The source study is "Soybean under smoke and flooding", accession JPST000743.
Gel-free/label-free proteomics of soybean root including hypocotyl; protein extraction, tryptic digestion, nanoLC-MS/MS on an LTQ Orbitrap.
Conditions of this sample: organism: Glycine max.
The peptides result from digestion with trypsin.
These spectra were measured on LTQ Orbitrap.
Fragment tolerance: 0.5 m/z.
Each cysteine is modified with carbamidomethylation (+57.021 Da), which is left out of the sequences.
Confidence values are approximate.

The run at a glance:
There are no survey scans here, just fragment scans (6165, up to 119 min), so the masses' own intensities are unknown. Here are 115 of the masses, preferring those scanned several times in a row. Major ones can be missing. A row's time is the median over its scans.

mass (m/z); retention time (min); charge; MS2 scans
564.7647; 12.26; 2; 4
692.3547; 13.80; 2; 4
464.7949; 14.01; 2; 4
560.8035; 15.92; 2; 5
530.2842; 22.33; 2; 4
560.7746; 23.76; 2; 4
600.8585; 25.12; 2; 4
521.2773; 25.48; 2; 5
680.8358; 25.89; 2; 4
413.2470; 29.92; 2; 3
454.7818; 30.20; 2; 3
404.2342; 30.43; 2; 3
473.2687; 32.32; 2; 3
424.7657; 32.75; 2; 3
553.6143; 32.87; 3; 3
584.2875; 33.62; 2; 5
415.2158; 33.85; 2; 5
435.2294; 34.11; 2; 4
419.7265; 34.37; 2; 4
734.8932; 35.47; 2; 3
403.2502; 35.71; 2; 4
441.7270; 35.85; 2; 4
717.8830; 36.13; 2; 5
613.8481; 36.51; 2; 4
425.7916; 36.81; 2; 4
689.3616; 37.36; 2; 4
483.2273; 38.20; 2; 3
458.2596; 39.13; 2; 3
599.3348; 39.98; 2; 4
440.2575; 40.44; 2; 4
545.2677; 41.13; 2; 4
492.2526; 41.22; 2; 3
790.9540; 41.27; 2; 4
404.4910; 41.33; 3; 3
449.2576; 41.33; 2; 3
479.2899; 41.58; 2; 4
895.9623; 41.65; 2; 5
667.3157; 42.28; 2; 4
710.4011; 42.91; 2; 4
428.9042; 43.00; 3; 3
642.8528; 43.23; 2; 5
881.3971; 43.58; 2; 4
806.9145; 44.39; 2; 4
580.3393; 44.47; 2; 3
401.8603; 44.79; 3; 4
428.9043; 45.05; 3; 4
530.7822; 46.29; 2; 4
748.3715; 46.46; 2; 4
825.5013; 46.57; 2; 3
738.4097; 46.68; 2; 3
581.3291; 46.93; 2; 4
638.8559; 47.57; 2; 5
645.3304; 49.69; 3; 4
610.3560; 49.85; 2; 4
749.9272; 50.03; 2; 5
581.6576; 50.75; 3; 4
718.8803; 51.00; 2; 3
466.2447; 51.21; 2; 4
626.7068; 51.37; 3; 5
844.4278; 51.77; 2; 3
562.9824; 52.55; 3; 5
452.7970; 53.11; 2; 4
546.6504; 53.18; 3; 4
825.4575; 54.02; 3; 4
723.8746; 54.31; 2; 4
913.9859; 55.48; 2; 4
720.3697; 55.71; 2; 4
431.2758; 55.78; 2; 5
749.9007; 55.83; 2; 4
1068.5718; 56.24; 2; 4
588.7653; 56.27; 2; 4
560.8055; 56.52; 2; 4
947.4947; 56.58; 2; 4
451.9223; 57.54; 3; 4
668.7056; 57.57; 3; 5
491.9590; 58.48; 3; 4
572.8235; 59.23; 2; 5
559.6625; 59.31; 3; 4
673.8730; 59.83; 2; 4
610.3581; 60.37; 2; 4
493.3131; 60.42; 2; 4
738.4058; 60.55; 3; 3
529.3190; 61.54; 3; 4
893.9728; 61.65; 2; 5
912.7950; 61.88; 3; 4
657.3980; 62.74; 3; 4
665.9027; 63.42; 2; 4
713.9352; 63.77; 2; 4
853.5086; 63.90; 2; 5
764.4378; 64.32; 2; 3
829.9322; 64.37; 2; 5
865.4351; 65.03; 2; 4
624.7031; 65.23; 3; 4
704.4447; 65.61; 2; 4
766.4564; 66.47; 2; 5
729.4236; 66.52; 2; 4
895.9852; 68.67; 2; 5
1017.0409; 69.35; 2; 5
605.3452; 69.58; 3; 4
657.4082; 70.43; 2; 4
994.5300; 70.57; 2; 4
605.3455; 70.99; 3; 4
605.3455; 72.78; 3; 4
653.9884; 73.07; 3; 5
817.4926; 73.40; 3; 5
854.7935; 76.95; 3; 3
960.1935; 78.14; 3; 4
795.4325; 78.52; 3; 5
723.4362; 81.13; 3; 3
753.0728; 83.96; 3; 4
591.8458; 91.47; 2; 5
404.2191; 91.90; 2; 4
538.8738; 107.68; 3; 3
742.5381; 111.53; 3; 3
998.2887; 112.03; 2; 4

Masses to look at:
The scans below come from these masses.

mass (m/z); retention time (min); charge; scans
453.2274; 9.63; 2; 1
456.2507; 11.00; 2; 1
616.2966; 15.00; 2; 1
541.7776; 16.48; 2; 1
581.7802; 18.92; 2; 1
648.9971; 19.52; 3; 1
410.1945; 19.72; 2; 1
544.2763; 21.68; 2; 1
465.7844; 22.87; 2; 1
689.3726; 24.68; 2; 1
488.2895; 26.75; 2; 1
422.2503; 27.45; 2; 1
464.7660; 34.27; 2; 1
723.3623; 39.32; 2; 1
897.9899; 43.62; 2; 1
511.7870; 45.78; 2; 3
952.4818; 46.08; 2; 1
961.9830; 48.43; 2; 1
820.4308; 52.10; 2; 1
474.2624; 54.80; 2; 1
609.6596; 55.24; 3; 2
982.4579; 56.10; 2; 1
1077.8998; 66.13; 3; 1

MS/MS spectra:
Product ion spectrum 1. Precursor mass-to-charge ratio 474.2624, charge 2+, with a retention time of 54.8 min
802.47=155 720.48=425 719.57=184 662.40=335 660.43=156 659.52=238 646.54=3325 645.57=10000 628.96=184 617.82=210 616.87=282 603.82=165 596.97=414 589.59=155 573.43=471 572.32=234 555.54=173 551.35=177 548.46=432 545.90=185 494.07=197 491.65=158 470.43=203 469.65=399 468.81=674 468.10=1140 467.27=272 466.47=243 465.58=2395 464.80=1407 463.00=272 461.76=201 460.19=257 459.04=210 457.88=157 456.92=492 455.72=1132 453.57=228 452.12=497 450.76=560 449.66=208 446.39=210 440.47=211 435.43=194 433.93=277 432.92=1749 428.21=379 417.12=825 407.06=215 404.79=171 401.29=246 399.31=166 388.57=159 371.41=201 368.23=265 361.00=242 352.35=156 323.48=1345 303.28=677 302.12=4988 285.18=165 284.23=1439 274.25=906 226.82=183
Candidate peptides:
#1 DWPFILR isolated at M+1 | 75%
Fragment annotation: 274.25 -> a2, 284.23 -> b2-H2O, 302.12 -> b2, 323.48 -> y5++, 401.29 -> y3, 464.80 -> parent-H2O++, 548.46 -> y4, 645.57 -> y5, 646.54 -> y5 isotope, 659.52 -> b5

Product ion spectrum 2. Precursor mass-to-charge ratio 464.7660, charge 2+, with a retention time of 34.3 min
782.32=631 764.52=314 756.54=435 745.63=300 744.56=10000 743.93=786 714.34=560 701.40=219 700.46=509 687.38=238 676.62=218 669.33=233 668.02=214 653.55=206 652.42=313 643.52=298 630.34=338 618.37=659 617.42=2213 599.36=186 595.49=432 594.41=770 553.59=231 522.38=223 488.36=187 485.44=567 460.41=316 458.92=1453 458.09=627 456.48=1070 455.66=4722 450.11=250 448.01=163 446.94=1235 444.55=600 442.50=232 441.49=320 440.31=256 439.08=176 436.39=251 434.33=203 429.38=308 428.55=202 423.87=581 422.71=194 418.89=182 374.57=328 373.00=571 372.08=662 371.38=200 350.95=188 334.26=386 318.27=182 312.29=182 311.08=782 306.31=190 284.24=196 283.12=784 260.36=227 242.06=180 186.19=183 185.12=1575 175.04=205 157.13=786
Candidate peptides:
#1 ALGGWSPIK | 90%
#2 ALLCPNLK | 10%
Fragment annotation (top candidate): 157.13 -> a2, 185.12 -> b2, 260.36 -> y2, 455.66 -> parent-H2O++, 485.44 -> b5, 630.34 -> y5, 687.38 -> y6, 744.56 -> y7, 745.63 -> y7 isotope, 764.52 -> b8-H2O

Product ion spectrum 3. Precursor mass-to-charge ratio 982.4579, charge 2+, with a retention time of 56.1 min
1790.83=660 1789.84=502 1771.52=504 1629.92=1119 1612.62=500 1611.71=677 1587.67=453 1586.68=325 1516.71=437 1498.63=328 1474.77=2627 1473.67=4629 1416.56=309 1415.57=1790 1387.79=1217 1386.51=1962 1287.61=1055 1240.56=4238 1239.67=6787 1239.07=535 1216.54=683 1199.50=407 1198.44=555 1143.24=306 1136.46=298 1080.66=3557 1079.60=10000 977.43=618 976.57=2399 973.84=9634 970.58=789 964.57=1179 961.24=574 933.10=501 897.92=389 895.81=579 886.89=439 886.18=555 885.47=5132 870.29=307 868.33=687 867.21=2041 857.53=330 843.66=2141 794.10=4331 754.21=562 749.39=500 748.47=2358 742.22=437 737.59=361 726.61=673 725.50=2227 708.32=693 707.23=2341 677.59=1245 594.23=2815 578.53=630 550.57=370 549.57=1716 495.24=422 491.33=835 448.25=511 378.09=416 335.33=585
Candidate peptides:
#1 DYVLSFCPSFAQTLCR | 99%
Fragment annotation: 335.33 -> y2, 378.09 -> b3, 448.25 -> y3, 491.33 -> b4, 549.57 -> y4, 550.57 -> y4 isotope, 578.53 -> b5, 677.59 -> y5, 707.23 -> b6-H2O, 708.32 -> b6-H2O isotope, 725.50 -> b6, 726.61 -> b6 isotope, 737.59 -> y12++, 748.47 -> y6, 749.39 -> y6 isotope, 794.10 -> y13++, 843.66 -> y14++, 857.53 -> a7, 867.21 -> b7-H2O, 868.33 -> b7-H2O isotope, 885.47 -> b7, 964.57 -> b8-H2O or y8-H2O, 973.84 -> parent-H2O++, 1079.60 -> y9, 1080.66 -> y9 isotope, 1216.54 -> b10, 1239.67 -> y10, 1240.56 -> y10 isotope, 1287.61 -> b11, 1386.51 -> y11, 1387.79 -> a12, 1415.57 -> b12, 1416.56 -> b12 isotope, 1473.67 -> y12, 1474.77 -> y12 isotope, 1498.63 -> b13-H2O, 1516.71 -> b13, 1586.68 -> y13, 1611.71 -> b14-H2O, 1612.62 -> b14-H2O isotope, 1629.92 -> b14, 1789.84 -> b15, 1790.83 -> b15 isotope

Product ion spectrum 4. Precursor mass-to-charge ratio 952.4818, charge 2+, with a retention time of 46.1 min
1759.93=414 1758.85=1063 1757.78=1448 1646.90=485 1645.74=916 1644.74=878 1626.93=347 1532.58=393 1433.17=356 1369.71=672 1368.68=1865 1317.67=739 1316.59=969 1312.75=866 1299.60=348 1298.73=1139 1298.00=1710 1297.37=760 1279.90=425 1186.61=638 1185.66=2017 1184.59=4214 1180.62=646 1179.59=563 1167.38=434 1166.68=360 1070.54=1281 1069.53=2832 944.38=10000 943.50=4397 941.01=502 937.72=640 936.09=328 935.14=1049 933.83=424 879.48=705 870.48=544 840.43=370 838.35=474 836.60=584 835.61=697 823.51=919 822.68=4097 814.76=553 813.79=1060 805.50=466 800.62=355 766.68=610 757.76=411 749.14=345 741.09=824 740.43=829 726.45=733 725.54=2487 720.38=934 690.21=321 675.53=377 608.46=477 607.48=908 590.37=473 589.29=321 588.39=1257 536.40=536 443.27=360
Candidate peptides:
#1 FIFQAIDDNDHGGTIIK | 99%
Fragment annotation: 536.40 -> b4, 588.39 -> y6, 590.37 -> b5-NH3, 607.48 -> b5, 608.46 -> b5 isotope, 720.38 -> b6, 725.54 -> y7, 726.45 -> y7 isotope, 822.68 -> y15++, 840.43 -> y8, 943.50 -> parent-H2O++, 944.38 -> parent-NH3++, 1069.53 -> y10, 1070.54 -> y10 isotope, 1166.68 -> y11-H2O, 1179.59 -> b10, 1184.59 -> y11, 1185.66 -> y11 isotope, 1316.59 -> b11, 1317.67 -> b11 isotope, 1368.68 -> y13, 1369.71 -> y13 isotope, 1644.74 -> b15, 1645.74 -> b15 isotope, 1757.78 -> b16, 1758.85 -> b16 isotope

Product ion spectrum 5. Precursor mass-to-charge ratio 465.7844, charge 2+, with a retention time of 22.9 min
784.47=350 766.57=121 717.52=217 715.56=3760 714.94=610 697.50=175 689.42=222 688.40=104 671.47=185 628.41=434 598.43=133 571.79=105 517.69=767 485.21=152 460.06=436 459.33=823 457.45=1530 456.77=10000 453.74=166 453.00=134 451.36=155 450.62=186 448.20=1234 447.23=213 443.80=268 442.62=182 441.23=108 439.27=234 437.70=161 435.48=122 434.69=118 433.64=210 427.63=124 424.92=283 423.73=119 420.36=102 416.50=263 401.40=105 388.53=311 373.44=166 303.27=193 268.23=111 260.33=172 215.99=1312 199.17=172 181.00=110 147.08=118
Candidate peptides:
#1 SQSGVVIIK | 99%
Fragment annotation: 215.99 -> b2, 456.77 -> parent-H2O++, 459.33 -> b5, 628.41 -> y6, 715.56 -> y7, 784.47 -> b8

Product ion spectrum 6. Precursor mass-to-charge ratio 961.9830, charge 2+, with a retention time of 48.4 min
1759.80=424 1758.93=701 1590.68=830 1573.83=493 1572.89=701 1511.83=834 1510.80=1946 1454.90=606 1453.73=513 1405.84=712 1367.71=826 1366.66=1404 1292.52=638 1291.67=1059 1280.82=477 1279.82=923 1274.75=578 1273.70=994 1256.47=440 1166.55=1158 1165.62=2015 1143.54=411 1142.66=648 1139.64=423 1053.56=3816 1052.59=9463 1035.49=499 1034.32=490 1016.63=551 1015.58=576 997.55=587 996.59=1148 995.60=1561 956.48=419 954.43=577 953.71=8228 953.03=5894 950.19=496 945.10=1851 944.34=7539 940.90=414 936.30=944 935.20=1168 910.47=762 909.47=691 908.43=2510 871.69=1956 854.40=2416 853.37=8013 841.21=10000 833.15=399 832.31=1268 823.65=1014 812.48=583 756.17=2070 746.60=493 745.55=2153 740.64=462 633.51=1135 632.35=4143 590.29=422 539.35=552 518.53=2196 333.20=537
Candidate peptides:
#1 EIGLGSSNIGSYINGQWK | 99%
Fragment annotation: 333.20 -> y2, 518.53 -> y4, 539.35 -> b6-H2O, 632.35 -> y5, 633.51 -> y5 isotope, 745.55 -> y6, 746.60 -> y6 isotope, 756.17 -> y14++, 812.48 -> y15++, 841.21 -> y16++, 853.37 -> b9-H2O, 854.40 -> b9-H2O isotope, 871.69 -> b9, 908.43 -> y7, 909.47 -> y7 isotope, 910.47 -> b10-H2O, 953.03 -> parent-H2O++, 995.60 -> y8, 996.59 -> y8 isotope, 1015.58 -> b11, 1035.49 -> y9-NH3, 1052.59 -> y9, 1053.56 -> y9 isotope, 1165.62 -> y10, 1166.55 -> y10 isotope, 1273.70 -> b13-H2O, 1279.82 -> y11, 1280.82 -> y11 isotope, 1291.67 -> b13, 1292.52 -> b13 isotope, 1366.66 -> y12, 1367.71 -> y12 isotope, 1405.84 -> b14, 1453.73 -> y13, 1510.80 -> y14, 1511.83 -> y14 isotope, 1572.89 -> b16-H2O, 1590.68 -> b16, 1758.93 -> b17-H2O

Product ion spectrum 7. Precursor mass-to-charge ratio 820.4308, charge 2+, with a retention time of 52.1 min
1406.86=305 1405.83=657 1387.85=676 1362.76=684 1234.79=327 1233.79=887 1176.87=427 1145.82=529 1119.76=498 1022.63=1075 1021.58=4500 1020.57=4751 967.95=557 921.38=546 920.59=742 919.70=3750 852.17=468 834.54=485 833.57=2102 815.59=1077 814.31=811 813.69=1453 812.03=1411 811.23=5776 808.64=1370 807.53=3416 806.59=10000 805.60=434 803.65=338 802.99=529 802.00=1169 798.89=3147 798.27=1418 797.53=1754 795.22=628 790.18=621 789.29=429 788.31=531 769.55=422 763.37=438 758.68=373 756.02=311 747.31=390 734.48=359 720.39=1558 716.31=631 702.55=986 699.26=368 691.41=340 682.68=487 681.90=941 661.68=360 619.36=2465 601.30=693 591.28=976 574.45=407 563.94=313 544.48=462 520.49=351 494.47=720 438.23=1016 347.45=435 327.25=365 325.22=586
Candidate peptides:
#1 LYEGGVTLPTNFLSK isolated at M+1 | 90%
Fragment annotation: 347.45 -> y3, 494.47 -> y4, 520.49 -> b5, 591.28 -> a6 or y5-NH3, 601.30 -> b6-H2O, 619.36 -> b6, 681.90 -> y13++, 691.41 -> y6-H2O, 702.55 -> b7-H2O, 720.39 -> b7, 805.60 -> a8, 806.59 -> y7, 807.53 -> y7 isotope, 811.23 -> parent-H2O++, 815.59 -> b8-H2O, 833.57 -> b8, 834.54 -> b8 isotope, 919.70 -> y8, 920.59 -> y8 isotope, 1020.57 -> y9, 1119.76 -> y10, 1145.82 -> b11, 1176.87 -> y11, 1233.79 -> y12, 1234.79 -> y12 isotope, 1362.76 -> y13, 1387.85 -> b13-H2O, 1405.83 -> b13, 1406.86 -> b13 isotope

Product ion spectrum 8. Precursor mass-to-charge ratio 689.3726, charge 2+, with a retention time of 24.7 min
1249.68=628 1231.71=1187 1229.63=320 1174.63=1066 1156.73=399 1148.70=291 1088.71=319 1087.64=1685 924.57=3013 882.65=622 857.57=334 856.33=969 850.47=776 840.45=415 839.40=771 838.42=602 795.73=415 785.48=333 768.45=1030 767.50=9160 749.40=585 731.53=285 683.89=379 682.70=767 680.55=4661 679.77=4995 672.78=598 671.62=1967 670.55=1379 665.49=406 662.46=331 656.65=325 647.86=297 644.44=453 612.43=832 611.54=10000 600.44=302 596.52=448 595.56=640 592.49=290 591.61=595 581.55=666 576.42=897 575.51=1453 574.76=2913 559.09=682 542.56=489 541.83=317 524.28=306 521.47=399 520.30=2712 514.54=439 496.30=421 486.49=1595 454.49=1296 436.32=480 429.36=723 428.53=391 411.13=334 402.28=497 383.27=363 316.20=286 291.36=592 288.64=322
Candidate peptides:
#1 LILRDPSEYSGK | 99%
Fragment annotation: 291.36 -> y3, 436.32 -> y4-H2O, 454.49 -> y4 or b8-NH3++, 611.54 -> b5, 612.43 -> b5 isotope, 670.55 -> y6, 749.40 -> y7-H2O, 767.50 -> y7, 768.45 -> y7 isotope, 924.57 -> b8, 1087.64 -> b9, 1088.71 -> b9 isotope, 1156.73 -> b10-H2O, 1174.63 -> b10, 1231.71 -> b11

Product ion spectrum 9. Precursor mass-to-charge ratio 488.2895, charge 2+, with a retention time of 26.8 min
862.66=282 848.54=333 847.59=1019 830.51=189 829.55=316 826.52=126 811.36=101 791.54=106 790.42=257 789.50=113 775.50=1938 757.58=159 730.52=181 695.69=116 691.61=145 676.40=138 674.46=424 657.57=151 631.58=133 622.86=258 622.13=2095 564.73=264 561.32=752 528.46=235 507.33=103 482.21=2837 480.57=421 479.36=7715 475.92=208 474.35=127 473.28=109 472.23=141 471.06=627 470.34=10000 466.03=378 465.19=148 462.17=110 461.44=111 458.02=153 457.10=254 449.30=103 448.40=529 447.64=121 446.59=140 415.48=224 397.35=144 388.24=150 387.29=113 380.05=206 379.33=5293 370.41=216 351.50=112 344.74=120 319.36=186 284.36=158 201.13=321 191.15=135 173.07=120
Candidate peptides:
#1 ISTLLETAK | 99%
Fragment annotation: 379.33 -> y7-H2O++, 415.48 -> b4, 448.40 -> y4, 449.30 -> y4 isotope, 479.36 -> parent-H2O++, 528.46 -> b5, 561.32 -> y5, 674.46 -> y6, 775.50 -> y7, 829.55 -> b8, 830.51 -> b8 isotope, 862.66 -> y8

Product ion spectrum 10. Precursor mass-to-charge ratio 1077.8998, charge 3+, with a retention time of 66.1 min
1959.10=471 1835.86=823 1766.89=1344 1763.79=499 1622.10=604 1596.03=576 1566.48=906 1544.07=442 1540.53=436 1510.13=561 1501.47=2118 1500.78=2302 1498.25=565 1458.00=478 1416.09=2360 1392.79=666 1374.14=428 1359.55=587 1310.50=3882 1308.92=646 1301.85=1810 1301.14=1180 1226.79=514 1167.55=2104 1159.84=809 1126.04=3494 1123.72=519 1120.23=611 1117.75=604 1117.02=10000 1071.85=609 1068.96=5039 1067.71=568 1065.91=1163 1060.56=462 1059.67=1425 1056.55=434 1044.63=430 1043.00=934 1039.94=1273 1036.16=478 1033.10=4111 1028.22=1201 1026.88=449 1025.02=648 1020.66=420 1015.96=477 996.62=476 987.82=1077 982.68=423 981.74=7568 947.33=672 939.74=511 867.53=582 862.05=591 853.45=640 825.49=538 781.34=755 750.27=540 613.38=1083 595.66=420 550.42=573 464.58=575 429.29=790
Candidate peptides:
#1 LATDVIPNYSFGCVNAITGASVPAQGLLGLGR | 60%
Fragment annotation: 613.38 -> b6, 862.05 -> b16++, 867.53 -> y9-NH3, 981.74 -> y10, 982.68 -> y10 isotope, 1033.10 -> b20++, 1056.55 -> b10-H2O, 1067.71 -> b21-H2O++, 1117.02 -> b22-H2O++, 1126.04 -> b22++, 1167.55 -> y12, 1301.14 -> y26-H2O++, 1310.50 -> y26++, 1359.55 -> b27++, 1416.09 -> b28++ or y28++, 1500.78 -> b30++, 1835.86 -> b17

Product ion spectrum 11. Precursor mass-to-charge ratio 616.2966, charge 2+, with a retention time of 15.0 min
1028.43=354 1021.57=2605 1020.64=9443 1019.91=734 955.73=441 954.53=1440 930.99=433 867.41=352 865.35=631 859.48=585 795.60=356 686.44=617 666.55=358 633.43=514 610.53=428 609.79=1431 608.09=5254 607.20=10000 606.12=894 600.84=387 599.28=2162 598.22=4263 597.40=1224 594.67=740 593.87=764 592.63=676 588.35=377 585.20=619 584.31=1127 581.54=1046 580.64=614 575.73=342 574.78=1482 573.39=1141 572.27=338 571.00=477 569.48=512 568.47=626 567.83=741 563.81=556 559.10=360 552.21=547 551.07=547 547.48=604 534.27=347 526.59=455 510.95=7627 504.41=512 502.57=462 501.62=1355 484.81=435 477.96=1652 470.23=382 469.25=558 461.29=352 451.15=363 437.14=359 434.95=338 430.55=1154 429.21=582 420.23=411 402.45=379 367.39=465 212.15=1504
Candidate peptides:
#1 PNPQGSFHYGK | 99%
Fragment annotation: 212.15 -> b2, 367.39 -> y3, 420.23 -> b4-NH3, 504.41 -> y4, 510.95 -> y9++, 581.54 -> b6, 607.20 -> parent-H2O++, 795.60 -> y7, 865.35 -> b8, 1020.64 -> y9, 1021.57 -> y9 isotope, 1028.43 -> b9

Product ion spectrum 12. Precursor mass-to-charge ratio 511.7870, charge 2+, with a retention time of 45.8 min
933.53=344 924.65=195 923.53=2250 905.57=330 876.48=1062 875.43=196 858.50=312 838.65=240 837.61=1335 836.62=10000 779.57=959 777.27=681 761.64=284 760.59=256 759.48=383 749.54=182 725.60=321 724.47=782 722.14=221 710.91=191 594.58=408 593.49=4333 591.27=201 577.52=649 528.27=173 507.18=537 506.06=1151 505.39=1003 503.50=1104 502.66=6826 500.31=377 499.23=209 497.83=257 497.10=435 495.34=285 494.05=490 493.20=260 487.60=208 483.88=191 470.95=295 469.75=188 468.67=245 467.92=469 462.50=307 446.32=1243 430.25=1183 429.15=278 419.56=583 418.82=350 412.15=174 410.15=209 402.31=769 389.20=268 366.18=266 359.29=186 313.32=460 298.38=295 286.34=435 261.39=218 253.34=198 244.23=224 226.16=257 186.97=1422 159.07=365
Candidate peptides:
#1 VSGWFSIVK | 99%
Fragment annotation: 186.97 -> b2, 226.16 -> b3-H2O, 244.23 -> b3, 359.29 -> y3, 430.25 -> b4, 446.32 -> y4, 502.66 -> parent-H2O++, 593.49 -> y5, 594.58 -> y5 isotope, 759.48 -> b7-H2O, 779.57 -> y6, 836.62 -> y7, 837.61 -> y7 isotope, 858.50 -> b8-H2O, 876.48 -> b8, 905.57 -> y8-H2O, 923.53 -> y8, 924.65 -> y8 isotope

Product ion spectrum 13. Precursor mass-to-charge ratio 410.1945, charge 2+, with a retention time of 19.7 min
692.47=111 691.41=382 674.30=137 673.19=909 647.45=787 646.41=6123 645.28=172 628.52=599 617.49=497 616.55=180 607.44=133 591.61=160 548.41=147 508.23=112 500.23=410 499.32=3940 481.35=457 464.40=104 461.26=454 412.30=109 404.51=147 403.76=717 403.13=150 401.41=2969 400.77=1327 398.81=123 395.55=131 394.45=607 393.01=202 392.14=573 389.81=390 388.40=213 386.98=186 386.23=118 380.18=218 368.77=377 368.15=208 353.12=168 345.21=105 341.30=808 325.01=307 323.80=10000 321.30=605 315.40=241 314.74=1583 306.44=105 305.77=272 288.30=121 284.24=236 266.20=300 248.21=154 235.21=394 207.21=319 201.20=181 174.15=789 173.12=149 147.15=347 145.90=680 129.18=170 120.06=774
Candidate peptides:
#1 (ac)-MFSAGHK | 99%
Fragment annotation: 120.06 -> immonium F, 147.15 -> y1, 174.15 -> b1, 266.20 -> y2-H2O, 284.24 -> y2, 314.74 -> y6-H2O++, 321.30 -> b2, 323.80 -> y6++, 341.30 -> y3, 380.18 -> a3, 401.41 -> parent-H2O++, 461.26 -> b4-H2O, 481.35 -> y5-H2O, 499.32 -> y5, 500.23 -> y5 isotope, 646.41 -> y6, 647.45 -> y6 isotope, 673.19 -> b6, 674.30 -> b6 isotope

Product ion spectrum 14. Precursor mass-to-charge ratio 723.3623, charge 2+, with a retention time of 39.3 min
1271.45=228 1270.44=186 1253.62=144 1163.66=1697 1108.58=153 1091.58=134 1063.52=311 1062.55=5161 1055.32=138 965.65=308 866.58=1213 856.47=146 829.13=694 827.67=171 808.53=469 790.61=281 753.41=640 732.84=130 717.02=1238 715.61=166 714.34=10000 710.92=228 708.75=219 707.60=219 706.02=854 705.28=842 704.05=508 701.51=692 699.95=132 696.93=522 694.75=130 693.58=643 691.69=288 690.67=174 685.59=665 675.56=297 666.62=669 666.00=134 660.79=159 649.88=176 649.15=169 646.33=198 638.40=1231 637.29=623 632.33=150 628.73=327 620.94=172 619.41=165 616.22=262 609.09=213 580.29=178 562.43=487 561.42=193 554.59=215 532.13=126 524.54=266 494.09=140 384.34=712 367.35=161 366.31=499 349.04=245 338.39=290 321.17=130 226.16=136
Candidate peptides:
#1 GPQTPVLDNWYR | 99%
Fragment annotation: 338.39 -> y2, 366.31 -> b4-H2O, 384.34 -> b4, 524.54 -> y3, 562.43 -> b6-H2O, 638.40 -> y4, 675.56 -> b7-H2O, 693.58 -> b7, 694.75 -> b7 isotope, 714.34 -> parent-H2O++, 753.41 -> y5, 790.61 -> b8-H2O, 808.53 -> b8, 866.58 -> y6, 965.65 -> y7, 1062.55 -> y8, 1063.52 -> y8 isotope, 1163.66 -> y9

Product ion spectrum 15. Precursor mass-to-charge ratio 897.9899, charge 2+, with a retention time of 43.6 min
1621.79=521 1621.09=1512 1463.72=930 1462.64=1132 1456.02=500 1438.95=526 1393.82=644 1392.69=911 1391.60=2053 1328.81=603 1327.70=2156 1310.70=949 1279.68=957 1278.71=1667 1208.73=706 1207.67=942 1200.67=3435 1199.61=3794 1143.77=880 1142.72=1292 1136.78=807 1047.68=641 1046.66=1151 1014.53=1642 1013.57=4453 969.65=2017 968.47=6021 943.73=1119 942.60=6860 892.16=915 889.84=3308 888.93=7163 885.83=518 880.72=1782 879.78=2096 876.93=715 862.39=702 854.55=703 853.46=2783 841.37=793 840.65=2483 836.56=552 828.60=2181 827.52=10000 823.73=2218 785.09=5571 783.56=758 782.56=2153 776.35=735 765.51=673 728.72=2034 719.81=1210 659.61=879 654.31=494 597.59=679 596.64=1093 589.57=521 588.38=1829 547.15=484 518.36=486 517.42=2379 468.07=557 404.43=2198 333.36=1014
Candidate peptides:
#1 LLLQQGEADPAAALASAR | 99%
Fragment annotation: 333.36 -> y3, 404.43 -> y4, 517.42 -> y5, 518.36 -> y5 isotope, 588.38 -> y6, 589.57 -> y6 isotope, 596.64 -> b5, 659.61 -> y7, 728.72 -> y15++, 765.51 -> b7-NH3, 782.56 -> b7, 783.56 -> b7 isotope, 785.09 -> y16++, 827.52 -> y9, 828.60 -> y9 isotope, 836.56 -> b8-NH3, 841.37 -> y17++, 853.46 -> b8, 854.55 -> b8 isotope, 888.93 -> parent-H2O++, 942.60 -> y10, 943.73 -> y10 isotope, 968.47 -> b9, 969.65 -> b9 isotope, 1013.57 -> y11, 1014.53 -> y11 isotope, 1136.78 -> b11, 1142.72 -> y12, 1143.77 -> y12 isotope, 1199.61 -> y13, 1200.67 -> y13 isotope, 1207.67 -> b12, 1208.73 -> b12 isotope, 1278.71 -> b13, 1279.68 -> b13 isotope, 1310.70 -> y14-NH3, 1327.70 -> y14, 1328.81 -> y14 isotope, 1391.60 -> b14, 1392.69 -> b14 isotope, 1462.64 -> b15, 1463.72 -> b15 isotope, 1621.09 -> b17

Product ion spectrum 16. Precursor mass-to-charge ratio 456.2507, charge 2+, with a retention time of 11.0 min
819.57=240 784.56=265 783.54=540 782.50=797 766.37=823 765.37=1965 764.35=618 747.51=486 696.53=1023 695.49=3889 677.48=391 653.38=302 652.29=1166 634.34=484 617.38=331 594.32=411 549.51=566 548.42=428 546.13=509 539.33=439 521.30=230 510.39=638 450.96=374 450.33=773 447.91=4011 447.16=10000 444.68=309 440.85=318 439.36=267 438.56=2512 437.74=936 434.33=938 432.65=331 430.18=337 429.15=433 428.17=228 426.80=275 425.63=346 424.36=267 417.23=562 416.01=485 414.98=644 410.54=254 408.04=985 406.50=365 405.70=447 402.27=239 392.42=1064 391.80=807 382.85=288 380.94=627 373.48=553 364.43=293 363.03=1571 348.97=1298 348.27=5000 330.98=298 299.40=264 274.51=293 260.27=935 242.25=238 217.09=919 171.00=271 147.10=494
Candidate peptides:
#1 TDGQHILK | 99%
Fragment annotation: 147.10 -> y1, 217.09 -> b2, 242.25 -> y2-H2O, 260.27 -> y2, 348.27 -> y6++, 402.27 -> b4, 447.16 -> parent-H2O++, 510.39 -> y4, 521.30 -> b5-H2O, 539.33 -> b5, 634.34 -> b6-H2O, 652.29 -> b6, 653.38 -> b6 isotope, 677.48 -> y6-H2O, 695.49 -> y6, 696.53 -> y6 isotope, 765.37 -> b7, 766.37 -> b7 isotope

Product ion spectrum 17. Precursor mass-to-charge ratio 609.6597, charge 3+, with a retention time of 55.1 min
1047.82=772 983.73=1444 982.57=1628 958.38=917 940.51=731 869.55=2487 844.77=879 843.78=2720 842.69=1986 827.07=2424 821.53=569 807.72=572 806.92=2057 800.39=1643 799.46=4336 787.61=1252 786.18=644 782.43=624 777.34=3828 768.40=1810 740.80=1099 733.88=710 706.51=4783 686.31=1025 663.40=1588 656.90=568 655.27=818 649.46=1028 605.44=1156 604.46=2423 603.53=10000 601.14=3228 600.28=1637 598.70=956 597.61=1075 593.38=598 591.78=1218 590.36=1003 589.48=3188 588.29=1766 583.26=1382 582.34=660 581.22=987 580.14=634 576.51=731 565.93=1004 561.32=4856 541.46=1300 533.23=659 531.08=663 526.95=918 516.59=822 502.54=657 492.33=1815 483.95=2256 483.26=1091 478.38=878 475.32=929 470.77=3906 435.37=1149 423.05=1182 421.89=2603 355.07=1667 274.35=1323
Candidate peptides:
#1 TLTSLNGVTAYGFDLVR | 99%
Fragment annotation: 274.35 -> y2, 435.37 -> y7++ or b9-H2O++, 470.77 -> y8++, 502.54 -> y4, 561.32 -> b11++, 589.48 -> b12++, 603.53 -> parent-H2O+++, 649.46 -> y5, 663.40 -> b13++, 706.51 -> y6, 768.40 -> b15-H2O++ or b8-H2O, 777.34 -> b15++, 806.92 -> y15++, 827.07 -> b16++, 869.55 -> y7, 940.51 -> y8, 958.38 -> b10

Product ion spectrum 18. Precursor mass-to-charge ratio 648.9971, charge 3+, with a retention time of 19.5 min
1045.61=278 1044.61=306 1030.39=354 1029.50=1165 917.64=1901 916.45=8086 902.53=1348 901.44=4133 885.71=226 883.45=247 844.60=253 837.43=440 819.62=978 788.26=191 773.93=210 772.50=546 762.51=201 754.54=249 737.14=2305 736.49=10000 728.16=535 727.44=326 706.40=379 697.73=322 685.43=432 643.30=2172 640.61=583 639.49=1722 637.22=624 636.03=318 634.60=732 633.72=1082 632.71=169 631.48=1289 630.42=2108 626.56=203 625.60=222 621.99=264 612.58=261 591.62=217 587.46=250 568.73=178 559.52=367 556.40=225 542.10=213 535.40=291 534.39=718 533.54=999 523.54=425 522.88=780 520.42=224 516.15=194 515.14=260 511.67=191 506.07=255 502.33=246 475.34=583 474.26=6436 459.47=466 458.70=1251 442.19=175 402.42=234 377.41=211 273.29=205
Candidate peptides:
#1 TRTDPNSEKPGEVYVPR | 99%
Fragment annotation: 458.70 -> y8++, 474.26 -> b4, 475.34 -> b4 isotope, 522.88 -> y9++, 587.46 -> y10++, 633.72 -> y5, 643.30 -> parent-H2O+++, 685.43 -> b6, 706.40 -> b13++, 736.49 -> y13++, 762.51 -> y6, 772.50 -> b7, 819.62 -> y7, 837.43 -> b15++, 844.60 -> y15++, 901.44 -> b8, 902.53 -> b8 isotope, 916.45 -> y8, 917.64 -> y8 isotope, 1029.50 -> b9, 1030.39 -> b9 isotope, 1044.61 -> y9

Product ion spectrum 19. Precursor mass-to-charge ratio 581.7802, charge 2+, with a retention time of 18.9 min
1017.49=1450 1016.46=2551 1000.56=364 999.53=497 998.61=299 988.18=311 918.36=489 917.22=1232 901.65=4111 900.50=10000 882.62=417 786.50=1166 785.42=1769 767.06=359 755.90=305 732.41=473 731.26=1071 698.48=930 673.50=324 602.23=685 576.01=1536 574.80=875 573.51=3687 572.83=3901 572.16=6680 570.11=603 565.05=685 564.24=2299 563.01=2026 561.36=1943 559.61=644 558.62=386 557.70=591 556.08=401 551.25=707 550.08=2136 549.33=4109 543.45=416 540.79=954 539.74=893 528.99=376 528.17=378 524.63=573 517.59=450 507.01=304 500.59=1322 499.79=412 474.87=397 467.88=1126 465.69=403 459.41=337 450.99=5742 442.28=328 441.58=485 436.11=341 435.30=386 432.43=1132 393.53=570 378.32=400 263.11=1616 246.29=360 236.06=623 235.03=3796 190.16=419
Candidate peptides:
#1 YVDSHEWVK | 99%
Fragment annotation: 235.03 -> a2, 246.29 -> y2, 263.11 -> b2, 378.32 -> b3, 432.43 -> y3, 450.99 -> y7++, 500.59 -> y8++, 543.45 -> y4-H2O, 561.36 -> y4, 572.83 -> parent-H2O++, 602.23 -> b5, 698.48 -> y5, 731.26 -> b6, 732.41 -> b6 isotope, 785.42 -> y6, 786.50 -> y6 isotope, 900.50 -> y7, 901.65 -> y7 isotope, 917.22 -> b7, 918.36 -> b7 isotope, 998.61 -> b8-H2O, 999.53 -> y8, 1000.56 -> y8 isotope, 1016.46 -> b8, 1017.49 -> b8 isotope

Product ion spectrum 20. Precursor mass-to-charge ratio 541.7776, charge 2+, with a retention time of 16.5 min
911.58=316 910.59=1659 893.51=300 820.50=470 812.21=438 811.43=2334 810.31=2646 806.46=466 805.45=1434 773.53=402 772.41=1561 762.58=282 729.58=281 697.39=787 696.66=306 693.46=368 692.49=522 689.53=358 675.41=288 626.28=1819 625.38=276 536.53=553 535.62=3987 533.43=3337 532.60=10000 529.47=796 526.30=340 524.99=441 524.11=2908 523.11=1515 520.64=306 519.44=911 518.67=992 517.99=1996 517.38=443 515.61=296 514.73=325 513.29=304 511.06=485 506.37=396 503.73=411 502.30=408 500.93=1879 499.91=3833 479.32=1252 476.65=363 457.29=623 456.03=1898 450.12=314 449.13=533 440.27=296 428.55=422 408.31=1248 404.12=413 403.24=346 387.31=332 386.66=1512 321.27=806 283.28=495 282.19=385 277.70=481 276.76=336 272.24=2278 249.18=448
Candidate peptides:
#1 ATVNAFASSSK | 99%
Fragment annotation: 272.24 -> b3, 321.27 -> y3, 408.31 -> y4, 440.27 -> b5-NH3, 456.03 -> y9++, 457.29 -> b5, 479.32 -> y5, 506.37 -> y10++, 532.60 -> parent-H2O++, 626.28 -> y6, 675.41 -> b7, 697.39 -> y7, 762.58 -> b8, 811.43 -> y8, 893.51 -> y9-NH3, 910.59 -> y9, 911.58 -> y9 isotope

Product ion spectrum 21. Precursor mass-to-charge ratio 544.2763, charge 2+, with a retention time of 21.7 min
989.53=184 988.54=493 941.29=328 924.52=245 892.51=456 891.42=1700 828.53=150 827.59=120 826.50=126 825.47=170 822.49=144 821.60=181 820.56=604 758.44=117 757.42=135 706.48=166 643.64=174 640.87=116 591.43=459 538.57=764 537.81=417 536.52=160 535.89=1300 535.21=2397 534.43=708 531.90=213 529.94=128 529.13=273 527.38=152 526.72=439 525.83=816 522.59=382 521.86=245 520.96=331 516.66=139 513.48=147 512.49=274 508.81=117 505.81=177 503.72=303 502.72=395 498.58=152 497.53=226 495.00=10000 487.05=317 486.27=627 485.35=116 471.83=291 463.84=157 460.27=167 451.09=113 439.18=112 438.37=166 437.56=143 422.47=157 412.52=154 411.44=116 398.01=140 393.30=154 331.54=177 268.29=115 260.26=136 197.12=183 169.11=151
Candidate peptides:
#1 VPANDMEALK | 99%
Fragment annotation: 495.00 -> y9++, 497.53 -> b5, 535.21 -> parent-H2O++, 591.43 -> y5, 820.56 -> y7, 821.60 -> y7 isotope, 891.42 -> y8, 892.51 -> y8 isotope, 924.52 -> b9-NH3, 988.54 -> y9, 989.53 -> y9 isotope

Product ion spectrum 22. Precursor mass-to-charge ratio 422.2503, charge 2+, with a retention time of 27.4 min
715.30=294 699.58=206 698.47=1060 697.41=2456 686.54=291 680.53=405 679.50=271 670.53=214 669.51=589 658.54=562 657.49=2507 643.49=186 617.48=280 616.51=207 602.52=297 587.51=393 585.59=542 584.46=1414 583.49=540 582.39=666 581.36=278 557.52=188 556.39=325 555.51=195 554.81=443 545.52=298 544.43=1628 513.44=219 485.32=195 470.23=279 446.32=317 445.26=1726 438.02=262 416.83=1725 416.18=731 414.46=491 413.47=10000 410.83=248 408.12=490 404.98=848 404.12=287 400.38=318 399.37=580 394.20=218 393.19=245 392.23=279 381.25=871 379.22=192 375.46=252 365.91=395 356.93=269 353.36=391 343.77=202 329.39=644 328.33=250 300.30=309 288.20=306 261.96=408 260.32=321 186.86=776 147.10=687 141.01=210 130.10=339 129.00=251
Candidate peptides:
#1 ADLVNALK | 98%
Fragment annotation: 130.10 -> y1-NH3, 147.10 -> y1, 260.32 -> y2, 300.30 -> b3, 381.25 -> b4-H2O, 399.37 -> b4, 413.47 -> parent-H2O++, 445.26 -> y4, 446.32 -> y4 isotope, 513.44 -> b5, 544.43 -> y5, 545.52 -> y5 isotope, 584.46 -> b6, 585.59 -> b6 isotope, 657.49 -> y6, 658.54 -> y6 isotope, 679.50 -> b7-H2O, 697.41 -> b7, 698.47 -> b7 isotope

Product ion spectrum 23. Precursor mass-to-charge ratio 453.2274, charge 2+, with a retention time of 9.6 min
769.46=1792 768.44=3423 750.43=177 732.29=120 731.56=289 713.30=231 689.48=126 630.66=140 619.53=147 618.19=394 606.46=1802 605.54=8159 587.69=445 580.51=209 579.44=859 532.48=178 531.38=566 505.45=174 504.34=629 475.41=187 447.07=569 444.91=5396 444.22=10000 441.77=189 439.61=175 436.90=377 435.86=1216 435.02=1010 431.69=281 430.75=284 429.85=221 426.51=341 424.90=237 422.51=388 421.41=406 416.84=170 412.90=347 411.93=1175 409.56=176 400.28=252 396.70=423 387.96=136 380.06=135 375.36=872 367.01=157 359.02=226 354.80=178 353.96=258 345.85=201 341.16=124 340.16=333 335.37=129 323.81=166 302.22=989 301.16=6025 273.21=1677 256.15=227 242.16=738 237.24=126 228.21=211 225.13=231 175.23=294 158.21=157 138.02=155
Candidate peptides:
#1 HYTESIR | 99%
Fragment annotation: 175.23 -> y1, 273.21 -> a2, 301.16 -> b2, 375.36 -> y3, 444.22 -> parent-H2O++, 504.34 -> y4, 505.45 -> y4 isotope, 531.38 -> b4, 532.48 -> b4 isotope, 605.54 -> y5, 606.46 -> y5 isotope, 618.19 -> b5, 713.30 -> b6-H2O, 731.56 -> b6, 768.44 -> y6, 769.46 -> y6 isotope

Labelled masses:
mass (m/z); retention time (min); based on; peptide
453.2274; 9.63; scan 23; HYTESIR
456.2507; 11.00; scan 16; TDGQHILK
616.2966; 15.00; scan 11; PNPQGSFHYGK
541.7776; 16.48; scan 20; ATVNAFASSSK
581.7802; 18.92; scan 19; YVDSHEWVK
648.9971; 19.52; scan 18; TRTDPNSEKPGEVYVPR
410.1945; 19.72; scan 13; (ac)-MFSAGHK
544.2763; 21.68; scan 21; VPANDMEALK
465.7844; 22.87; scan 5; SQSGVVIIK
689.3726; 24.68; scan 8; LILRDPSEYSGK
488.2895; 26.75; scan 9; ISTLLETAK
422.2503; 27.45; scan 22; ADLVNALK
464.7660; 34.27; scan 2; ALGGWSPIK
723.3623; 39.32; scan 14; GPQTPVLDNWYR
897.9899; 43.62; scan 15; LLLQQGEADPAAALASAR
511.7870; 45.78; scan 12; VSGWFSIVK
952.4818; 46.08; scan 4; FIFQAIDDNDHGGTIIK
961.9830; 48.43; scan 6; EIGLGSSNIGSYINGQWK
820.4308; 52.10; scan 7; LYEGGVTLPTNFLSK isolated at M+1
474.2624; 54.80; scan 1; DWPFILR isolated at M+1 (uncertain)
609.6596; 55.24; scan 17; TLTSLNGVTAYGFDLVR
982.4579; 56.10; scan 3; DYVLSFCPSFAQTLCR
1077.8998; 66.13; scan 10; LATDVIPNYSFGCVNAITGASVPAQGLLGLGR (uncertain)